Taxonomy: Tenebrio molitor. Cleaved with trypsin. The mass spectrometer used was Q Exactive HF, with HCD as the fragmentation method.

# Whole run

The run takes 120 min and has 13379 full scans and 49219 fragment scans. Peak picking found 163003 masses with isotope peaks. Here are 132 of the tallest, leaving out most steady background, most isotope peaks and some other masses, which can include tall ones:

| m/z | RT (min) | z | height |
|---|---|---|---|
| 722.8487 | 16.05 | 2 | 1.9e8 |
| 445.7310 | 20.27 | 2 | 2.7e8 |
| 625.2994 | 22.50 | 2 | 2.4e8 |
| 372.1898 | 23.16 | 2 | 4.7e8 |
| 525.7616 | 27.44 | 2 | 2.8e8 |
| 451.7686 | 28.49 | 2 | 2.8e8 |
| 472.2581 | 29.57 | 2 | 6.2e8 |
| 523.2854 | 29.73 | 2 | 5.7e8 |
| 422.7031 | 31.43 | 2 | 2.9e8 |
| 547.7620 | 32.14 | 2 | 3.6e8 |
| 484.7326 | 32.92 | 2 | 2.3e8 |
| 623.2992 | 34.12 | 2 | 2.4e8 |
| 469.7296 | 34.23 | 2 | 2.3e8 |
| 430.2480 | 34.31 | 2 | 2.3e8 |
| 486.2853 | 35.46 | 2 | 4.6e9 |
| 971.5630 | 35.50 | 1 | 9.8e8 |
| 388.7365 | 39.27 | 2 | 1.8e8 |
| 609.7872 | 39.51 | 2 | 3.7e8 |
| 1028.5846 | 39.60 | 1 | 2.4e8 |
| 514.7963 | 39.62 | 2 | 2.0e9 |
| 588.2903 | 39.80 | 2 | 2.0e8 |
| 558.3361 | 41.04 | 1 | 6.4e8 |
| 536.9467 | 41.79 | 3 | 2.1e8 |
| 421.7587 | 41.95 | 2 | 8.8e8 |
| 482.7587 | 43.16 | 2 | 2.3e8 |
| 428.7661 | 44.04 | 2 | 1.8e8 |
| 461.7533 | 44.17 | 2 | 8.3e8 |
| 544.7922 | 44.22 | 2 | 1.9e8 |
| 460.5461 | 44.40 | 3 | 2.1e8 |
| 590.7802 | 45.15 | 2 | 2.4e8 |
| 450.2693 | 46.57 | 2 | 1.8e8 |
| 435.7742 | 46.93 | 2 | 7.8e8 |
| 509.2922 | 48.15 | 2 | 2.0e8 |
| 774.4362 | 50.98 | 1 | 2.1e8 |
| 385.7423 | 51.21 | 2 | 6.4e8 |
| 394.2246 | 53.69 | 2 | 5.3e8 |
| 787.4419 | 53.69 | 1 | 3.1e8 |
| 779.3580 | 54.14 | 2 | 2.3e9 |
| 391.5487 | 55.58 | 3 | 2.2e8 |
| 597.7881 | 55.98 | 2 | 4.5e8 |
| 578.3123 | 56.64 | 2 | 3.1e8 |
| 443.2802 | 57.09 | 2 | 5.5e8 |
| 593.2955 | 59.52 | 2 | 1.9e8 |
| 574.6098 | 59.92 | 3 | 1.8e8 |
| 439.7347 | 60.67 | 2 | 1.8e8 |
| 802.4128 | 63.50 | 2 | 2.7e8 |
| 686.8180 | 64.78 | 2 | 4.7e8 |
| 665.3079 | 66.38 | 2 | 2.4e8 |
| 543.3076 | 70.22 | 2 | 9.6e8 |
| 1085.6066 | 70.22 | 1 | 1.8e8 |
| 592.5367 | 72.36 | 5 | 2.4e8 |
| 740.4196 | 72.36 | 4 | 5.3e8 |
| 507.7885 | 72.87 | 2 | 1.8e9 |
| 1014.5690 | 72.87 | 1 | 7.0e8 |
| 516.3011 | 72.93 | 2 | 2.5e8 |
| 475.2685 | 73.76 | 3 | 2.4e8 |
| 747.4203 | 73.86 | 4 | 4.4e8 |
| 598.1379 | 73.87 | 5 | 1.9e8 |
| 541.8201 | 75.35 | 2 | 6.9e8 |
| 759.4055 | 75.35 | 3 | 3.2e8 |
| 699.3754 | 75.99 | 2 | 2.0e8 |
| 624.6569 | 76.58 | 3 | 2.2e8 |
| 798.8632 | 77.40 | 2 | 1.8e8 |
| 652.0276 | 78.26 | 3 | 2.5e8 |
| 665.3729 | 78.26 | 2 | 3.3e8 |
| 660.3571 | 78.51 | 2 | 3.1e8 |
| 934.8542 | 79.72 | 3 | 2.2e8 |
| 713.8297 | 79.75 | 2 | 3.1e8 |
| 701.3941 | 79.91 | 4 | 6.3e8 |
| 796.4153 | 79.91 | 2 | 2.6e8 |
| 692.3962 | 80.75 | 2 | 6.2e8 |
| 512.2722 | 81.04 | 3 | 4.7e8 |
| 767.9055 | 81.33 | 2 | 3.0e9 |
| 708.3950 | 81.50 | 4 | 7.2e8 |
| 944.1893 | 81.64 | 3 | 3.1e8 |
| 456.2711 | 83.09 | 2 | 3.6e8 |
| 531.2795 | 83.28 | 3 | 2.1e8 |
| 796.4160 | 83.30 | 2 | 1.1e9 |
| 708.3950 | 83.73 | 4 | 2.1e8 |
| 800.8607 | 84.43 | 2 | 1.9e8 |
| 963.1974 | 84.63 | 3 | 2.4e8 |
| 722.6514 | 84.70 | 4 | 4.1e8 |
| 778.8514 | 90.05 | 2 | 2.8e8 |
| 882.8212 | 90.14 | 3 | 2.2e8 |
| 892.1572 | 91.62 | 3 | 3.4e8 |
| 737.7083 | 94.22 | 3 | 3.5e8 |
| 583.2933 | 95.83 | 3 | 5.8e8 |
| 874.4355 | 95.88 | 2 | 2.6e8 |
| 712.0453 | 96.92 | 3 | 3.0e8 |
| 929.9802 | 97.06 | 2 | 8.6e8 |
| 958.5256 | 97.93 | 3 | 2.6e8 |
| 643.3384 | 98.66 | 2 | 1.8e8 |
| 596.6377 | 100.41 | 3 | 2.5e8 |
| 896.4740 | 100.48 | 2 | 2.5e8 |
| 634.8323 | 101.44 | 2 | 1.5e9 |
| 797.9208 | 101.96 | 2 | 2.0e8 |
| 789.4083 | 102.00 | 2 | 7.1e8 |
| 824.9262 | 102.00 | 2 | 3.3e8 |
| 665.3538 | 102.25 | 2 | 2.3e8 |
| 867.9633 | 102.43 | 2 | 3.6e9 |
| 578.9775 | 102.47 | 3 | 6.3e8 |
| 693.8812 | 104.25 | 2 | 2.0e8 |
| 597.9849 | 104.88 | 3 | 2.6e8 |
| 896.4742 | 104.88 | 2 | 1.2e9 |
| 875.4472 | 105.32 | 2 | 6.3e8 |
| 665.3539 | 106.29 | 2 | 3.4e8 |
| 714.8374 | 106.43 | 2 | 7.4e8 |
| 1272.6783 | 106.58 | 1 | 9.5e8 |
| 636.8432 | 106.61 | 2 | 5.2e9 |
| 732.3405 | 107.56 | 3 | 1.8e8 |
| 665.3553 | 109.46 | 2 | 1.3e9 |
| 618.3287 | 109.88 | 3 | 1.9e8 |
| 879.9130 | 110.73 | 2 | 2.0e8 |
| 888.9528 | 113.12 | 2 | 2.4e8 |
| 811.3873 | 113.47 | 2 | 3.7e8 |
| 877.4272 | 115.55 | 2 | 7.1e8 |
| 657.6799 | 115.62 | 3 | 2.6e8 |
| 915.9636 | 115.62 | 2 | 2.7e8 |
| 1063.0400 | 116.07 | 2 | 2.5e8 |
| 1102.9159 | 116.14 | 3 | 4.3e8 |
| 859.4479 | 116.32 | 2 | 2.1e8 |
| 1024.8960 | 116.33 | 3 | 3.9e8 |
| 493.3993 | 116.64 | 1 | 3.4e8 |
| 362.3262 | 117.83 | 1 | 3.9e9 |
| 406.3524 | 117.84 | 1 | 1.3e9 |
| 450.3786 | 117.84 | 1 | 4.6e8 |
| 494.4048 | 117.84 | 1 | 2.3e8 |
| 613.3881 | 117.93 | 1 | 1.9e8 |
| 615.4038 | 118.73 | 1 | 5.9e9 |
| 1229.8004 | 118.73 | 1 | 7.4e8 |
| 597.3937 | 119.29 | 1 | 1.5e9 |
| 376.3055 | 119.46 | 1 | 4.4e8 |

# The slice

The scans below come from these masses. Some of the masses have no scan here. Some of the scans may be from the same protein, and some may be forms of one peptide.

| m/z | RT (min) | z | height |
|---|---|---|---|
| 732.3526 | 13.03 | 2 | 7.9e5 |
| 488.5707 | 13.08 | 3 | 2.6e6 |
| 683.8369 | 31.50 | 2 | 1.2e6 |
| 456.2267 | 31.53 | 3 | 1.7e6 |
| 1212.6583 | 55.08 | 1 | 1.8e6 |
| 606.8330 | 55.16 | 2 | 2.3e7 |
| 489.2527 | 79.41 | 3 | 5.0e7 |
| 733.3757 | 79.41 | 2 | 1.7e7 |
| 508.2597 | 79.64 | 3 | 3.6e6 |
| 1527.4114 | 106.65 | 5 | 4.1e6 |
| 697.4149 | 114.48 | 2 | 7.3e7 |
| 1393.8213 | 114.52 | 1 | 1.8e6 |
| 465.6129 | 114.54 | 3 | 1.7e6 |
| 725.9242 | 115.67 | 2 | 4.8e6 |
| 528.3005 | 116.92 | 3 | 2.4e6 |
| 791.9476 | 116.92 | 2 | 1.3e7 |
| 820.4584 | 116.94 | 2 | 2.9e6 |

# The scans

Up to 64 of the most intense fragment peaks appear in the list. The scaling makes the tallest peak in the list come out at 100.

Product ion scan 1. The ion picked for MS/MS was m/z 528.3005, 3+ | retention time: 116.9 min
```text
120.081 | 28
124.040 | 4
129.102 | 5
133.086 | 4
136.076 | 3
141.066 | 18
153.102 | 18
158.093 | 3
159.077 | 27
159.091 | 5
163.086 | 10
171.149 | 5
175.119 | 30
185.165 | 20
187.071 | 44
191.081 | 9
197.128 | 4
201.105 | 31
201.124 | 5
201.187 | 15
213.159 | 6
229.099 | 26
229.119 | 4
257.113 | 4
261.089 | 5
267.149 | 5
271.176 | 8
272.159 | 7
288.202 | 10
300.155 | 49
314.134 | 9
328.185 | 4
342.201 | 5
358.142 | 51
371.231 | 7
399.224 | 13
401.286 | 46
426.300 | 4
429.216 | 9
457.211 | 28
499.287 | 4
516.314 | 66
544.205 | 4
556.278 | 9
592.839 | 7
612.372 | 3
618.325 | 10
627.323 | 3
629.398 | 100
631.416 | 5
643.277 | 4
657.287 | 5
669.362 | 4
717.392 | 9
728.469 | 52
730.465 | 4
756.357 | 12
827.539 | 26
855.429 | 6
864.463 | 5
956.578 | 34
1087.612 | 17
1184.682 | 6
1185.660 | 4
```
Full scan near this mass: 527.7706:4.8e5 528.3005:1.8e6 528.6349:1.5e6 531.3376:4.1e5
Best candidate: GELVPMEVVLDLLR
Confidence: 0.99
Could also be: nothing close
Peak assignments:
```text
120.081 | 28 ?
124.040 | 4 ?
129.102 | 5 ?
133.086 | 4 ?
136.076 | 3 ?
141.066 | 18 ?
153.102 | 18 ?
158.093 | 3 y1-NH3
159.077 | 27 a2
159.091 | 5 ?
163.086 | 10 ?
171.149 | 5 ?
175.119 | 30 y1
185.165 | 20 int LV-CO
187.071 | 44 b2
191.081 | 9 ?
197.128 | 4 int VP
201.105 | 31 int PM-CO
201.124 | 5 int EV-CO
201.187 | 15 ?
213.159 | 6 int LV
229.099 | 26 int PM
229.119 | 4 int EV
257.113 | 4 ?
261.089 | 5 int ME
267.149 | 5 ?
271.176 | 8 y2-NH3
272.159 | 7 a3
288.202 | 10 y2
300.155 | 49 b3
314.134 | 9 ?
328.185 | 4 int EVV
342.201 | 5 int ELV
358.142 | 51 int PME
371.231 | 7 a4
399.224 | 13 b4
401.286 | 46 y3
426.300 | 4 ?
429.216 | 9 ?
457.211 | 28 int VPME
499.287 | 4 y4-NH3
516.314 | 66 y4
544.205 | 4 ?
556.278 | 9 int PMEVV
592.839 | 7 y10^2
612.372 | 3 y5-NH3
618.325 | 10 ?
627.323 | 3 b6
629.398 | 100 y5
631.416 | 5 ?
643.277 | 4 ?
657.287 | 5 ?
669.362 | 4 int PMEVVL
717.392 | 9 ?
728.469 | 52 y6
730.465 | 4 ?
756.357 | 12 b7
827.539 | 26 y7
855.429 | 6 b8
864.463 | 5 ?
956.578 | 34 y8
1087.612 | 17 y9
1184.682 | 6 y10
1185.660 | 4 ?
```

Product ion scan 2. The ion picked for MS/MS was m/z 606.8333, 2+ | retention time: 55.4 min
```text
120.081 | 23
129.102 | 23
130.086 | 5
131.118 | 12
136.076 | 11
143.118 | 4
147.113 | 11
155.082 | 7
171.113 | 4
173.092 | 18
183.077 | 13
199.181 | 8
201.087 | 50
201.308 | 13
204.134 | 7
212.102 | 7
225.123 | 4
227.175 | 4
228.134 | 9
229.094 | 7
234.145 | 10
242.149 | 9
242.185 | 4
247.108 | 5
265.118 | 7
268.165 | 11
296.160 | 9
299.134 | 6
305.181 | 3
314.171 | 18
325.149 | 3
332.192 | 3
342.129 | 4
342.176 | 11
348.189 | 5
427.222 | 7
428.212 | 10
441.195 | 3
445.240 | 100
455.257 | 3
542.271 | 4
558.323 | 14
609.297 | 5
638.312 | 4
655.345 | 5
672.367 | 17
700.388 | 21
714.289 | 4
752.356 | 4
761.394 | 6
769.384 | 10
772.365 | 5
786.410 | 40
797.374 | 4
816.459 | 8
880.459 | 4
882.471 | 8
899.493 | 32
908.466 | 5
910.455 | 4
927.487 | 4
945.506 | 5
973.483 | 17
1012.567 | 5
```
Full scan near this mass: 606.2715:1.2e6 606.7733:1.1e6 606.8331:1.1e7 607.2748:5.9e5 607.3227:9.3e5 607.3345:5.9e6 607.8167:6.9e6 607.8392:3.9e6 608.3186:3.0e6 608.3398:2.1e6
Best candidate: EAILNNLPNSK
Confidence: 0.99
Could also be: nothing close
Peak assignments:
```text
120.081 | 23 ?
129.102 | 23 y1-H2O
130.086 | 5 y1-NH3
131.118 | 12 ?
136.076 | 11 ?
143.118 | 4 ?
147.113 | 11 y1
155.082 | 7 ?
171.113 | 4 ?
173.092 | 18 a2
183.077 | 13 b2-H2O
199.181 | 8 int IL-CO
201.087 | 50 b2
201.308 | 13 ?
204.134 | 7 ?
212.102 | 7 int PN
225.123 | 4 ?
227.175 | 4 int IL
228.134 | 9 int LN
229.094 | 7 int NN
234.145 | 10 y2
242.149 | 9 ?
242.185 | 4 ?
247.108 | 5 ?
265.118 | 7 ?
268.165 | 11 ?
296.160 | 9 b3-H2O
299.134 | 6 int PNS
305.181 | 3 ?
314.171 | 18 b3
325.149 | 3 ?
332.192 | 3 ?
342.129 | 4 ?
342.176 | 11 int LNN
348.189 | 5 y3
427.222 | 7 ?
428.212 | 10 y4-NH3
441.195 | 3 ?
445.240 | 100 y4
455.257 | 3 int ILNN
542.271 | 4 ?
558.323 | 14 y5
609.297 | 5 ?
638.312 | 4 b6-NH3
655.345 | 5 b6
672.367 | 17 y6
700.388 | 21 ?
714.289 | 4 ?
752.356 | 4 ?
761.394 | 6 ?
769.384 | 10 y7-NH3
772.365 | 5 ?
786.410 | 40 y7
797.374 | 4 ?
816.459 | 8 ?
880.459 | 4 ?
882.471 | 8 y8-NH3
899.493 | 32 y8
908.466 | 5 ?
910.455 | 4 ?
927.487 | 4 ?
945.506 | 5 ?
973.483 | 17 ?
1012.567 | 5 ?
```

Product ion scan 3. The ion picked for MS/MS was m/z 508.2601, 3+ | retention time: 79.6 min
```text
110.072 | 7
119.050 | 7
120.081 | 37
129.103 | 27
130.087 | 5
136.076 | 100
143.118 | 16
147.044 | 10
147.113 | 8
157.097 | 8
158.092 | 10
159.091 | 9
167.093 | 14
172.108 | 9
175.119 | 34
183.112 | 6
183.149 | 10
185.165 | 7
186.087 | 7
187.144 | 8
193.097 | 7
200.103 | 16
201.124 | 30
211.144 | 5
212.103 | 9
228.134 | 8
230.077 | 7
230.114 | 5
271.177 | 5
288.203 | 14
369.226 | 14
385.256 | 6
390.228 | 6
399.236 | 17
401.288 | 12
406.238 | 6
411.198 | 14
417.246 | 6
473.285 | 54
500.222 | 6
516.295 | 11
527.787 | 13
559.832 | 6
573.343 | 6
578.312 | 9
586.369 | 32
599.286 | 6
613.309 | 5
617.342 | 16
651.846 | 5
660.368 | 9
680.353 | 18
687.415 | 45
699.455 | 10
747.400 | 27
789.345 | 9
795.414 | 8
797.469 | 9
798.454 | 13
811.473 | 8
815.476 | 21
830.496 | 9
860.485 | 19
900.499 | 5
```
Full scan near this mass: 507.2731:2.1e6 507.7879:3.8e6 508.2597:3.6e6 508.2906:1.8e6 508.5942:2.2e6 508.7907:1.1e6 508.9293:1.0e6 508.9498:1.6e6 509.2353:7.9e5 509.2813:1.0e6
Best candidate: YGFTH(+57.02)LSSGDLLR
Confidence: 0.90
Could also be: nothing close
Peak assignments:
```text
110.072 | 7 immonium H
119.050 | 7 ?
120.081 | 37 immonium F
129.103 | 27 ?
130.087 | 5 ?
136.076 | 100 immonium Y
143.118 | 16 ?
147.044 | 10 ?
147.113 | 8 ?
157.097 | 8 ?
158.092 | 10 y1-NH3
159.091 | 9 ?
167.093 | 14 ?
172.108 | 9 ?
175.119 | 34 y1
183.112 | 6 ?
183.149 | 10 ?
185.165 | 7 ?
186.087 | 7 ?
187.144 | 8 ?
193.097 | 7 a2
200.103 | 16 ?
201.124 | 30 ?
211.144 | 5 ?
212.103 | 9 ?
228.134 | 8 ?
230.077 | 7 ?
230.114 | 5 ?
271.177 | 5 y2-NH3
288.203 | 14 y2
369.226 | 14 ?
385.256 | 6 ?
390.228 | 6 ?
399.236 | 17 ?
401.288 | 12 y3
406.238 | 6 ?
411.198 | 14 ?
417.246 | 6 ?
473.285 | 54 ?
500.222 | 6 int GFTH(+57.02)
516.295 | 11 ?
527.787 | 13 y9^2
559.832 | 6 ?
573.343 | 6 y5
578.312 | 9 y10^2
586.369 | 32 ?
599.286 | 6 ?
613.309 | 5 ?
617.342 | 16 ?
651.846 | 5 y11^2
660.368 | 9 y6
680.353 | 18 y12^2
687.415 | 45 ?
699.455 | 10 ?
747.400 | 27 y7
789.345 | 9 ?
795.414 | 8 ?
797.469 | 9 ?
798.454 | 13 ?
811.473 | 8 ?
815.476 | 21 ?
830.496 | 9 ?
860.485 | 19 y8
900.499 | 5 ?
```

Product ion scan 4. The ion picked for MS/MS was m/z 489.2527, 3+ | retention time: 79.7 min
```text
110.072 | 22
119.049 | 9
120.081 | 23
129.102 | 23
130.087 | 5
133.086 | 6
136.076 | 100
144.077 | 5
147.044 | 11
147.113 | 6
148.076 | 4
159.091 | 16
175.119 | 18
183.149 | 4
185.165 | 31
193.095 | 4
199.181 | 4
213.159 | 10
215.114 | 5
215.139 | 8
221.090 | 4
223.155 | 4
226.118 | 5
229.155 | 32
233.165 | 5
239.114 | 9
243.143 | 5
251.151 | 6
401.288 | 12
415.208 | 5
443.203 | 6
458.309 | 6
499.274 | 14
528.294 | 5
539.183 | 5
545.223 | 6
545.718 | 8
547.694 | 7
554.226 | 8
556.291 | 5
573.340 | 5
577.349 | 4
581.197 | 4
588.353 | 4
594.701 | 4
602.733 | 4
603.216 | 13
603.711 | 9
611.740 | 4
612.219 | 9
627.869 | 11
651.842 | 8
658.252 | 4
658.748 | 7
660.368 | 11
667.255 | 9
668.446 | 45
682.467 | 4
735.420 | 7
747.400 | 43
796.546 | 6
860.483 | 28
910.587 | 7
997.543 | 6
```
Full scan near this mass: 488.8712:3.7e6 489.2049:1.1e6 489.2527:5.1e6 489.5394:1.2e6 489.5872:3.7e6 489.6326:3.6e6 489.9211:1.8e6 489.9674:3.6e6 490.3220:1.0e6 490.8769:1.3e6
Relative to scan 3, the neutral mass is about 57.02 Da lighter. Recurring here: that scan's y1, y3, y5, y6, y7 and y8. Moved by the same mass, divided by the ion's charge: that scan's y9^2 to 499.274, y12^2 to 651.842.
Best candidate: YGFTHLSSGDLLR
Confidence: 0.99
Could also be: nothing close
Peak assignments:
```text
110.072 | 22 immonium H
119.049 | 9 ?
120.081 | 23 immonium F
129.102 | 23 ?
130.087 | 5 ?
133.086 | 6 ?
136.076 | 100 immonium Y
144.077 | 5 ?
147.044 | 11 ?
147.113 | 6 ?
148.076 | 4 ?
159.091 | 16 ?
175.119 | 18 y1
183.149 | 4 ?
185.165 | 31 ?
193.095 | 4 a2
199.181 | 4 ?
213.159 | 10 ?
215.114 | 5 ?
215.139 | 8 ?
221.090 | 4 b2
223.155 | 4 int HL-CO
226.118 | 5 ?
229.155 | 32 ?
233.165 | 5 ?
239.114 | 9 int TH
243.143 | 5 ?
251.151 | 6 int HL
401.288 | 12 y3
415.208 | 5 ?
443.203 | 6 int GFTH
458.309 | 6 ?
499.274 | 14 y9^2
528.294 | 5 ?
539.183 | 5 ?
545.223 | 6 ?
545.718 | 8 ?
547.694 | 7 ?
554.226 | 8 ?
556.291 | 5 ?
573.340 | 5 y5
577.349 | 4 ?
581.197 | 4 ?
588.353 | 4 ?
594.701 | 4 ?
602.733 | 4 ?
603.216 | 13 ?
603.711 | 9 ?
611.740 | 4 ?
612.219 | 9 ?
627.869 | 11 ?
651.842 | 8 y12^2
658.252 | 4 ?
658.748 | 7 ?
660.368 | 11 y6
667.255 | 9 ?
668.446 | 45 ?
682.467 | 4 ?
735.420 | 7 ?
747.400 | 43 y7
796.546 | 6 ?
860.483 | 28 y8
910.587 | 7 ?
997.543 | 6 y9
```
Further peaks fit a co-eluting peptide: LVTGWNKPIIIGR, 3+, precursor 489.63. Ions: b2 213.159, y4 458.309, y6 668.446, y7 796.546, y8 910.587

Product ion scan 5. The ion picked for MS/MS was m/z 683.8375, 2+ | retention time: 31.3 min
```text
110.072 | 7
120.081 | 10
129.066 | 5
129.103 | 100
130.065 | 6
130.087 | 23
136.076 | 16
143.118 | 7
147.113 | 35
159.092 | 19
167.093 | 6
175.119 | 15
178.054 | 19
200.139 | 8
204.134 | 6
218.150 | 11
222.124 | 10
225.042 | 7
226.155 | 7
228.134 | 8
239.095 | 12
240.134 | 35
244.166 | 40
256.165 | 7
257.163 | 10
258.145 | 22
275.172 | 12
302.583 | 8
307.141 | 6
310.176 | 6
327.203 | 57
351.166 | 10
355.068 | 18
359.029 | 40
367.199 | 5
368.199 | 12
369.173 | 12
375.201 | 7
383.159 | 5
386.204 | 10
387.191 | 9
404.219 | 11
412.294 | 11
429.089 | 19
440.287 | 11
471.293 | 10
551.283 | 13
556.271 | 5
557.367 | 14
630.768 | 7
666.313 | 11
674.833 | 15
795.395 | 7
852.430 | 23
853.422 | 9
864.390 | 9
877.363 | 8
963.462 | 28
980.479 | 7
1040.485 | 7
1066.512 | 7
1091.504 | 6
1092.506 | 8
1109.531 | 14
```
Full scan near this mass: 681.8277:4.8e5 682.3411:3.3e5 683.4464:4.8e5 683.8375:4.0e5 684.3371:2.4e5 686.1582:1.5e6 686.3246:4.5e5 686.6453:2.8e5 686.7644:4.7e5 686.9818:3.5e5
Best candidate: EKEQGIMFEQK
Confidence: 0.99
Could also be: nothing close
Peak assignments:
```text
110.072 | 7 ?
120.081 | 10 immonium F
129.066 | 5 ?
129.103 | 100 y1-H2O
130.065 | 6 ?
130.087 | 23 y1-NH3
136.076 | 16 ?
143.118 | 7 ?
147.113 | 35 y1
159.092 | 19 ?
167.093 | 6 ?
175.119 | 15 ?
178.054 | 19 ?
200.139 | 8 ?
204.134 | 6 ?
218.150 | 11 ?
222.124 | 10 ?
225.042 | 7 ?
226.155 | 7 ?
228.134 | 8 ?
239.095 | 12 ?
240.134 | 35 b2-H2O
244.166 | 40 ?
256.165 | 7 ?
257.163 | 10 y2-H2O
258.145 | 22 b2
275.172 | 12 y2
302.583 | 8 ?
307.141 | 6 ?
310.176 | 6 ?
327.203 | 57 ?
351.166 | 10 ?
355.068 | 18 ?
359.029 | 40 ?
367.199 | 5 ?
368.199 | 12 ?
369.173 | 12 ?
375.201 | 7 ?
383.159 | 5 ?
386.204 | 10 y3-H2O
387.191 | 9 b3
404.219 | 11 y3
412.294 | 11 ?
429.089 | 19 ?
440.287 | 11 ?
471.293 | 10 ?
551.283 | 13 y4
556.271 | 5 ?
557.367 | 14 ?
630.768 | 7 ?
666.313 | 11 ?
674.833 | 15 precursor-H2O^2
795.395 | 7 ?
852.430 | 23 y7
853.422 | 9 ?
864.390 | 9 ?
877.363 | 8 ?
963.462 | 28 b8
980.479 | 7 ?
1040.485 | 7 ?
1066.512 | 7 ?
1091.504 | 6 ?
1092.506 | 8 b9
1109.531 | 14 y9
```

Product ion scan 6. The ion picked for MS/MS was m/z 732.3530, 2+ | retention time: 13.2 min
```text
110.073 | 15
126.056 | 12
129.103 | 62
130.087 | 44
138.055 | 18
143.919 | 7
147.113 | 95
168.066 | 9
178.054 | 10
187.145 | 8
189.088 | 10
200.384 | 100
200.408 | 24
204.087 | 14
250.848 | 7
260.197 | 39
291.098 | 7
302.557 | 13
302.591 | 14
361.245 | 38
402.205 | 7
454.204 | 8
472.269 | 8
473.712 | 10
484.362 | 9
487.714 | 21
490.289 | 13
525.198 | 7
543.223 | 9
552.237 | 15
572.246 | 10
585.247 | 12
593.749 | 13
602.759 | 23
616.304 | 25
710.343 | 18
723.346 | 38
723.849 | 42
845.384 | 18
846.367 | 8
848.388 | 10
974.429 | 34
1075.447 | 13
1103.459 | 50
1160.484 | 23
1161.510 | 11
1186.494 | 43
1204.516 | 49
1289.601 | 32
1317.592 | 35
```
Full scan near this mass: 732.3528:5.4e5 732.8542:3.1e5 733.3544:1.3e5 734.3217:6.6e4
Best candidate: TSGRVDDNEETIK
Confidence: 0.99
Could also be: nothing close
Peak assignments:
```text
110.073 | 15 ?
126.056 | 12 ?
129.103 | 62 y1-H2O
130.087 | 44 y1-NH3
138.055 | 18 ?
143.919 | 7 ?
147.113 | 95 y1
168.066 | 9 ?
178.054 | 10 ?
187.145 | 8 ?
189.088 | 10 b2
200.384 | 100 ?
200.408 | 24 ?
204.087 | 14 ?
250.848 | 7 ?
260.197 | 39 y2
291.098 | 7 ?
302.557 | 13 ?
302.591 | 14 ?
361.245 | 38 y3
402.205 | 7 b4
454.204 | 8 ?
472.269 | 8 y4-H2O
473.712 | 10 y8-NH3^2
484.362 | 9 ?
487.714 | 21 b9^2
490.289 | 13 y4
525.198 | 7 ?
543.223 | 9 b10-H2O^2
552.237 | 15 b10^2
572.246 | 10 ?
585.247 | 12 ?
593.749 | 13 b11-H2O^2
602.759 | 23 b11^2
616.304 | 25 b6
710.343 | 18 ?
723.346 | 38 precursor-H2O^2
723.849 | 42 precursor-NH3^2
845.384 | 18 b8
846.367 | 8 ?
848.388 | 10 y7
974.429 | 34 b9
1075.447 | 13 ?
1103.459 | 50 b10
1160.484 | 23 ?
1161.510 | 11 ?
1186.494 | 43 b11-H2O
1204.516 | 49 b11
1289.601 | 32 a12
1317.592 | 35 b12
```

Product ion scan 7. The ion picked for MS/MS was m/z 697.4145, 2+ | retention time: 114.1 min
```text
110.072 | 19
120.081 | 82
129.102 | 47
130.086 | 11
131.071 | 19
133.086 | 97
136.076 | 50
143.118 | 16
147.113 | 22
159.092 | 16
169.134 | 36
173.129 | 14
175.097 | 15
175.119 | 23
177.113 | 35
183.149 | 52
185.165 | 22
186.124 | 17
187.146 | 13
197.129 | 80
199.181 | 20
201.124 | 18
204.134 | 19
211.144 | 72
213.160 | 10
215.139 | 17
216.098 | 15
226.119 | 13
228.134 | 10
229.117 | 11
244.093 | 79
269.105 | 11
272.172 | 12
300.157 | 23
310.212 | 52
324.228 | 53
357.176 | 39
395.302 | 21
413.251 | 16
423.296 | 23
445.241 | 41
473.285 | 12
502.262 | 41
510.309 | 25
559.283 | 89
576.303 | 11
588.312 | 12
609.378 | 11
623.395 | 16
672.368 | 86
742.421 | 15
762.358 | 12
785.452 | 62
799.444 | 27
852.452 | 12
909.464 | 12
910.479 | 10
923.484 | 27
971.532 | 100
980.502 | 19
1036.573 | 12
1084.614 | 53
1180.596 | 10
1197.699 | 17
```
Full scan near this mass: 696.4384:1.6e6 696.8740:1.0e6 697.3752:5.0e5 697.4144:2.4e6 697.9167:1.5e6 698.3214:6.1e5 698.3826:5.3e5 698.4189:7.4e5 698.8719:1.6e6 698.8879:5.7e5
Best candidate: VPIIWILGGPGSGK
Confidence: 0.99
Could also be: nothing close
Peak assignments:
```text
110.072 | 19 ?
120.081 | 82 ?
129.102 | 47 y1-H2O
130.086 | 11 y1-NH3
131.071 | 19 ?
133.086 | 97 ?
136.076 | 50 ?
143.118 | 16 ?
147.113 | 22 y1
159.092 | 16 immonium W
169.134 | 36 a2
173.129 | 14 ?
175.097 | 15 ?
175.119 | 23 ?
177.113 | 35 ?
183.149 | 52 ?
185.165 | 22 ?
186.124 | 17 y2-H2O
187.146 | 13 ?
197.129 | 80 b2
199.181 | 20 ?
201.124 | 18 ?
204.134 | 19 y2
211.144 | 72 ?
213.160 | 10 ?
215.139 | 17 ?
216.098 | 15 ?
226.119 | 13 ?
228.134 | 10 int LGG
229.117 | 11 ?
244.093 | 79 ?
269.105 | 11 ?
272.172 | 12 ?
300.157 | 23 ?
310.212 | 52 b3
324.228 | 53 int PII
357.176 | 39 ?
395.302 | 21 a4
413.251 | 16 ?
423.296 | 23 b4
445.241 | 41 y5
473.285 | 12 ?
502.262 | 41 y6
510.309 | 25 int PIIW
559.283 | 89 y7
576.303 | 11 ?
588.312 | 12 ?
609.378 | 11 b5
623.395 | 16 int PIIWI
672.368 | 86 y8
742.421 | 15 ?
762.358 | 12 ?
785.452 | 62 y9
799.444 | 27 ?
852.452 | 12 ?
909.464 | 12 ?
910.479 | 10 ?
923.484 | 27 ?
971.532 | 100 y10
980.502 | 19 ?
1036.573 | 12 ?
1084.614 | 53 y11
1180.596 | 10 ?
1197.699 | 17 y12
```

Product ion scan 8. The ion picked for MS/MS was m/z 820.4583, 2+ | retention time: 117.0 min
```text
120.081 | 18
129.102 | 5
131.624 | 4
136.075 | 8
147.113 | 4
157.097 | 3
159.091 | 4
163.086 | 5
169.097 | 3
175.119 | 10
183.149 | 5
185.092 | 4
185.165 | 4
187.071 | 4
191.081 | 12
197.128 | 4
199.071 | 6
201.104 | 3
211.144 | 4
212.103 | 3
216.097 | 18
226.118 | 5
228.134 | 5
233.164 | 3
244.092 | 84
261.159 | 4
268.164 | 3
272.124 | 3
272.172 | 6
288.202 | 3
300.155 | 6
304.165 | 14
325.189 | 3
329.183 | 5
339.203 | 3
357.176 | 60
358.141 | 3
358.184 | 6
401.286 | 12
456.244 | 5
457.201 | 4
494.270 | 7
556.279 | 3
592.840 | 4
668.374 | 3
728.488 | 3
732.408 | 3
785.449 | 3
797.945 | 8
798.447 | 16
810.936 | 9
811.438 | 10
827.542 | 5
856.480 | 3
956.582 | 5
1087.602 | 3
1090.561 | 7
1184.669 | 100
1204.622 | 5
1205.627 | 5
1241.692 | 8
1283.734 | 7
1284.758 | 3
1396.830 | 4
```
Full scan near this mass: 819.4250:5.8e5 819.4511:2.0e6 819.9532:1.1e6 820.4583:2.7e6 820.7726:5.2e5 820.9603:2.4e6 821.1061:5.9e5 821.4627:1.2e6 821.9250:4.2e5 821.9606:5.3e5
Against scan 1, this peptide measures about 57.02 Da heavier. Shared peaks include that scan's y1, y2, y3, y7, y8, y10 and y10^2. Shifted by that mass: that scan's b2 to 244.092, b3 to 357.176, b4 to 456.244.
Best candidate: (+57.02)-GELVPMEVVLDLLR
Confidence: 0.65
Could also be: GE(+57.02)LVPMEVVLDLLR (prob. 0.10); other (prob. 0.25)
Peak assignments (top candidate):
```text
120.081 | 18 ?
129.102 | 5 ?
131.624 | 4 ?
136.075 | 8 ?
147.113 | 4 ?
157.097 | 3 ?
159.091 | 4 ?
163.086 | 5 ?
169.097 | 3 ?
175.119 | 10 y1
183.149 | 5 ?
185.092 | 4 ?
185.165 | 4 ?
187.071 | 4 ?
191.081 | 12 ?
197.128 | 4 int VP
199.071 | 6 ?
201.104 | 3 ?
211.144 | 4 ?
212.103 | 3 ?
216.097 | 18 a2
226.118 | 5 ?
228.134 | 5 ?
233.164 | 3 ?
244.092 | 84 b2
261.159 | 4 ?
268.164 | 3 ?
272.124 | 3 ?
272.172 | 6 ?
288.202 | 3 y2
300.155 | 6 ?
304.165 | 14 ?
325.189 | 3 ?
329.183 | 5 a3
339.203 | 3 ?
357.176 | 60 b3
358.141 | 3 int PME
358.184 | 6 ?
401.286 | 12 y3
456.244 | 5 b4
457.201 | 4 ?
494.270 | 7 ?
556.279 | 3 int PMEVV
592.840 | 4 y10^2
668.374 | 3 ?
728.488 | 3 ?
732.408 | 3 ?
785.449 | 3 ?
797.945 | 8 ?
798.447 | 16 ?
810.936 | 9 ?
811.438 | 10 ?
827.542 | 5 y7
856.480 | 3 ?
956.582 | 5 y8
1087.602 | 3 ?
1090.561 | 7 ?
1184.669 | 100 y10
1204.622 | 5 ?
1205.627 | 5 ?
1241.692 | 8 ?
1283.734 | 7 y11
1284.758 | 3 ?
1396.830 | 4 y12
```

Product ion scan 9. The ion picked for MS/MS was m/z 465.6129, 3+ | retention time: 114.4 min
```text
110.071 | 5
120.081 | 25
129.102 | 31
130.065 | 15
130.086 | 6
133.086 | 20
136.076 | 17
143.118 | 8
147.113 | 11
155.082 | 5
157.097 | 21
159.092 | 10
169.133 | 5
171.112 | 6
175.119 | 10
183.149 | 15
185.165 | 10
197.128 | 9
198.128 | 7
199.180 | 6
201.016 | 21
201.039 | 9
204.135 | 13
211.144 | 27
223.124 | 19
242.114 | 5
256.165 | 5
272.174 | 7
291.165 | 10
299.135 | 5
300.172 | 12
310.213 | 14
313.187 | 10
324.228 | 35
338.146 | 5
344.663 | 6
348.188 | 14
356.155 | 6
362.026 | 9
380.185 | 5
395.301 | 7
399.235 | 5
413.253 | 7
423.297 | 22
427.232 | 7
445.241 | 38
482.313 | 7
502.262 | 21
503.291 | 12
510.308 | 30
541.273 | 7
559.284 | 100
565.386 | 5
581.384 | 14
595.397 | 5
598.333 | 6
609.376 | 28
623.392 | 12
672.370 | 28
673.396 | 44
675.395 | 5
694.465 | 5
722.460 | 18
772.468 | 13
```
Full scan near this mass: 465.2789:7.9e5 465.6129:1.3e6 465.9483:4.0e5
Best candidate: VPIIWILGGPGSGK selected as M+1
Confidence: 0.99
Could also be: nothing close
Peak assignments:
```text
110.071 | 5 ?
120.081 | 25 ?
129.102 | 31 y1-H2O
130.065 | 15 ?
130.086 | 6 y1-NH3
133.086 | 20 ?
136.076 | 17 ?
143.118 | 8 int LG-CO
147.113 | 11 y1
155.082 | 5 int GP
157.097 | 21 ?
159.092 | 10 immonium W
169.133 | 5 a2
171.112 | 6 int LG
175.119 | 10 ?
183.149 | 15 int PI-CO
185.165 | 10 ?
197.128 | 9 b2
198.128 | 7 ?
199.180 | 6 ?
201.016 | 21 ?
201.039 | 9 ?
204.135 | 13 y2
211.144 | 27 int PI
223.124 | 19 y5^2
242.114 | 5 int PGS
256.165 | 5 ?
272.174 | 7 int IW-CO
291.165 | 10 y3
299.135 | 5 int GPGS
300.172 | 12 int IW
310.213 | 14 b3
313.187 | 10 ?
324.228 | 35 int PII
338.146 | 5 ?
344.663 | 6 ?
348.188 | 14 y4
356.155 | 6 ?
362.026 | 9 ?
380.185 | 5 ?
395.301 | 7 a4
399.235 | 5 ?
413.253 | 7 int IIW
423.297 | 22 b4
427.232 | 7 y5-H2O
445.241 | 38 y5
482.313 | 7 ?
502.262 | 21 y6
503.291 | 12 ?
510.308 | 30 int PIIW
541.273 | 7 y7-H2O
559.284 | 100 y7
565.386 | 5 ?
581.384 | 14 a5
595.397 | 5 ?
598.333 | 6 ?
609.376 | 28 b5
623.392 | 12 int PIIWI
672.370 | 28 y8
673.396 | 44 ?
675.395 | 5 ?
694.465 | 5 a6
722.460 | 18 b6
772.468 | 13 ?
```

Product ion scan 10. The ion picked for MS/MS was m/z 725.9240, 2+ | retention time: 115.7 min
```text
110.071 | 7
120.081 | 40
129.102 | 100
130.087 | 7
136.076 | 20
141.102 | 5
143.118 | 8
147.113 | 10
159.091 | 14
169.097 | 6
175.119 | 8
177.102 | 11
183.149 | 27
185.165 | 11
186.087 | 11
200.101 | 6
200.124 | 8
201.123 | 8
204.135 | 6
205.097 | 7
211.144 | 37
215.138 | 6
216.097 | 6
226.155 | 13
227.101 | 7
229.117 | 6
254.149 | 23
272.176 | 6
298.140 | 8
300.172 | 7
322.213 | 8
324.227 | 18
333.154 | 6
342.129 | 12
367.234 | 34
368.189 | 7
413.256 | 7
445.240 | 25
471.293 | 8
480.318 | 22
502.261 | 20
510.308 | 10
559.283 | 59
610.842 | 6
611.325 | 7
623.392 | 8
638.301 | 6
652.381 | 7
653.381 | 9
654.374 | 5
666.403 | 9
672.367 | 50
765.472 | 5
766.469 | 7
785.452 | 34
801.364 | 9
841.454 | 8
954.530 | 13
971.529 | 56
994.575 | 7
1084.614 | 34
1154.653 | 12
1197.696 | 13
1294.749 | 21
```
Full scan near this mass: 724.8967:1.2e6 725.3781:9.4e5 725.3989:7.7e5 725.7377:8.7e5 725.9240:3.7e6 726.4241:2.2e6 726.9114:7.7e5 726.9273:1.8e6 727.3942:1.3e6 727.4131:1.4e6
Relative to scan 7, this peptide measures about 57.02 Da heavier. Shared peaks include that scan's y5, y6, y7, y8, y9, y10, y11 and y12. Moved by the same mass: scan 7's b2 to 254.149, b3 to 367.234, b4 to 480.318, b5 to 666.403.
Best candidate: (+57.02)-VPIIWILGGPGSGK
Confidence: 0.85
Could also be: other (prob. 0.15)
Peak assignments:
```text
110.071 | 7 ?
120.081 | 40 ?
129.102 | 100 a1
130.087 | 7 y1-NH3
136.076 | 20 ?
141.102 | 5 ?
143.118 | 8 ?
147.113 | 10 y1
159.091 | 14 immonium W
169.097 | 6 ?
175.119 | 8 ?
177.102 | 11 ?
183.149 | 27 int PI-CO
185.165 | 11 ?
186.087 | 11 ?
200.101 | 6 ?
200.124 | 8 ?
201.123 | 8 ?
204.135 | 6 y2
205.097 | 7 ?
211.144 | 37 int PI
215.138 | 6 ?
216.097 | 6 ?
226.155 | 13 a2
227.101 | 7 ?
229.117 | 6 ?
254.149 | 23 b2
272.176 | 6 int IW-CO
298.140 | 8 ?
300.172 | 7 int IW
322.213 | 8 ?
324.227 | 18 int PII
333.154 | 6 ?
342.129 | 12 ?
367.234 | 34 b3
368.189 | 7 ?
413.256 | 7 int IIW
445.240 | 25 y5
471.293 | 8 ?
480.318 | 22 b4
502.261 | 20 y6
510.308 | 10 int PIIW
559.283 | 59 y7
610.842 | 6 ?
611.325 | 7 ?
623.392 | 8 int PIIWI
638.301 | 6 ?
652.381 | 7 ?
653.381 | 9 ?
654.374 | 5 ?
666.403 | 9 b5
672.367 | 50 y8
765.472 | 5 ?
766.469 | 7 ?
785.452 | 34 y9
801.364 | 9 ?
841.454 | 8 ?
954.530 | 13 ?
971.529 | 56 y10
994.575 | 7 ?
1084.614 | 34 y11
1154.653 | 12 ?
1197.696 | 13 y12
1294.749 | 21 y13
```

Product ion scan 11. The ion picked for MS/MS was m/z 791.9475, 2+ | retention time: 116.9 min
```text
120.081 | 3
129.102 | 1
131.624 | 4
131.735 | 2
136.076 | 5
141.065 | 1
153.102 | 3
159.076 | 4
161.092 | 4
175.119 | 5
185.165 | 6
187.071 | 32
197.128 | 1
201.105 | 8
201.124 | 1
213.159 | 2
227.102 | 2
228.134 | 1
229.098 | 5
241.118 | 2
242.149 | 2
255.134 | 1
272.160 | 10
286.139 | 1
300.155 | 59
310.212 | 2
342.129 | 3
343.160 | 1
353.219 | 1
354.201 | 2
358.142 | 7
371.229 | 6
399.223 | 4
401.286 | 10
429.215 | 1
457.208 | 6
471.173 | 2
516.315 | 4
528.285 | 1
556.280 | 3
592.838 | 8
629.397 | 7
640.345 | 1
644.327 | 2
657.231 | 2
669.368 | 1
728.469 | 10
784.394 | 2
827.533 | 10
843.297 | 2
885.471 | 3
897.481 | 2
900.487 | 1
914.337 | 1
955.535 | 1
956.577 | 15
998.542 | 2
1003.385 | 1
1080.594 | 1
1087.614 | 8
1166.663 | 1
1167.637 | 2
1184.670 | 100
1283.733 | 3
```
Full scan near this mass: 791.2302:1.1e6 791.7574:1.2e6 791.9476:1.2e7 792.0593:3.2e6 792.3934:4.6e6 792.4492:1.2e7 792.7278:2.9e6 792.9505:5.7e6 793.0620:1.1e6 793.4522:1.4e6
Same neutral mass as scan 1, in a different charge state and at about the same time. Shared peaks include that scan's y4, y5, y6, y7, y8, y9, y10 and y10^2.
Best candidate: GELVPMEVVLDLLR
Confidence: 0.99
Could also be: nothing close
Peak assignments:
```text
120.081 | 3 ?
129.102 | 1 ?
131.624 | 4 ?
131.735 | 2 ?
136.076 | 5 ?
141.065 | 1 ?
153.102 | 3 ?
159.076 | 4 a2
161.092 | 4 ?
175.119 | 5 y1
185.165 | 6 int LV-CO
187.071 | 32 b2
197.128 | 1 int VP
201.105 | 8 ?
201.124 | 1 ?
213.159 | 2 int LV
227.102 | 2 ?
228.134 | 1 ?
229.098 | 5 ?
241.118 | 2 ?
242.149 | 2 ?
255.134 | 1 ?
272.160 | 10 a3
286.139 | 1 ?
300.155 | 59 b3
310.212 | 2 int LVP
342.129 | 3 ?
343.160 | 1 ?
353.219 | 1 ?
354.201 | 2 ?
358.142 | 7 int PME
371.229 | 6 a4
399.223 | 4 b4
401.286 | 10 y3
429.215 | 1 ?
457.208 | 6 int VPME
471.173 | 2 ?
516.315 | 4 y4
528.285 | 1 ?
556.280 | 3 int PMEVV
592.838 | 8 y10^2
629.397 | 7 y5
640.345 | 1 ?
644.327 | 2 ?
657.231 | 2 ?
669.368 | 1 int PMEVVL
728.469 | 10 y6
784.394 | 2 ?
827.533 | 10 y7
843.297 | 2 ?
885.471 | 3 ?
897.481 | 2 ?
900.487 | 1 ?
914.337 | 1 ?
955.535 | 1 ?
956.577 | 15 y8
998.542 | 2 ?
1003.385 | 1 ?
1080.594 | 1 ?
1087.614 | 8 y9
1166.663 | 1 y10-H2O
1167.637 | 2 y10-NH3
1184.670 | 100 y10
1283.733 | 3 y11
```

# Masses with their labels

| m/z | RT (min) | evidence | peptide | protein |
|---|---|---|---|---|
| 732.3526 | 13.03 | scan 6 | TSGRVDDNEETIK | Inosine triphosphate pyrophosphatase (A0A8J6L7N5) |
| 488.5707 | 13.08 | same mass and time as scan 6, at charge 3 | TSGRVDDNEETIK | Inosine triphosphate pyrophosphatase (A0A8J6L7N5) |
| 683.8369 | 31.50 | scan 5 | EKEQGIMFEQK | Inosine triphosphate pyrophosphatase (A0A8J6L7N5) |
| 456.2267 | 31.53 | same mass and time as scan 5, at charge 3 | EKEQGIMFEQK | Inosine triphosphate pyrophosphatase (A0A8J6L7N5) |
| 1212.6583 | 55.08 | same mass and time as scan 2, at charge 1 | EAILNNLPNSK | Inosine triphosphate pyrophosphatase (A0A8J6L7N5) |
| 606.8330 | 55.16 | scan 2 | EAILNNLPNSK | Inosine triphosphate pyrophosphatase (A0A8J6L7N5) |
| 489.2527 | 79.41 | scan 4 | YGFTHLSSGDLLR | Inosine triphosphate pyrophosphatase (A0A8J6L7N5) |
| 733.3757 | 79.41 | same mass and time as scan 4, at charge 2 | YGFTHLSSGDLLR | Inosine triphosphate pyrophosphatase (A0A8J6L7N5) |
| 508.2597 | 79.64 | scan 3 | YGFTH(+57.02)LSSGDLLR | Inosine triphosphate pyrophosphatase (A0A8J6L7N5) |
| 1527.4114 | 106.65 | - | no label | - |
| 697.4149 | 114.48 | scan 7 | VPIIWILGGPGSGK | Inosine triphosphate pyrophosphatase (A0A8J6L7N5) |
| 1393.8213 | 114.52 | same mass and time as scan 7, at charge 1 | VPIIWILGGPGSGK | Inosine triphosphate pyrophosphatase (A0A8J6L7N5) |
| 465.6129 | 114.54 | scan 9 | VPIIWILGGPGSGK selected as M+1 | Inosine triphosphate pyrophosphatase (A0A8J6L7N5) |
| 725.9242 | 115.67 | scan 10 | (+57.02)-VPIIWILGGPGSGK | Inosine triphosphate pyrophosphatase (A0A8J6L7N5) |
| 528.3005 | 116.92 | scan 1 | GELVPMEVVLDLLR | Inosine triphosphate pyrophosphatase (A0A8J6L7N5) |
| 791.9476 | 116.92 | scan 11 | GELVPMEVVLDLLR | Inosine triphosphate pyrophosphatase (A0A8J6L7N5) |
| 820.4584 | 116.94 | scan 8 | (+57.02)-GELVPMEVVLDLLR (uncertain) | Inosine triphosphate pyrophosphatase (A0A8J6L7N5), if the peptide is right |

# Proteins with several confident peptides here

- Scans 1, 2, 3, 4, 5, 6, 7, 9, 10 and 11: 6 peptides of Inosine triphosphate pyrophosphatase (GEV33_013836, A0A8J6L7N5). These scans cover residues 9-22, 33-45, 65-89, 99-109 and 136-148 of its 1031 residues. Scan 8 may belong here too.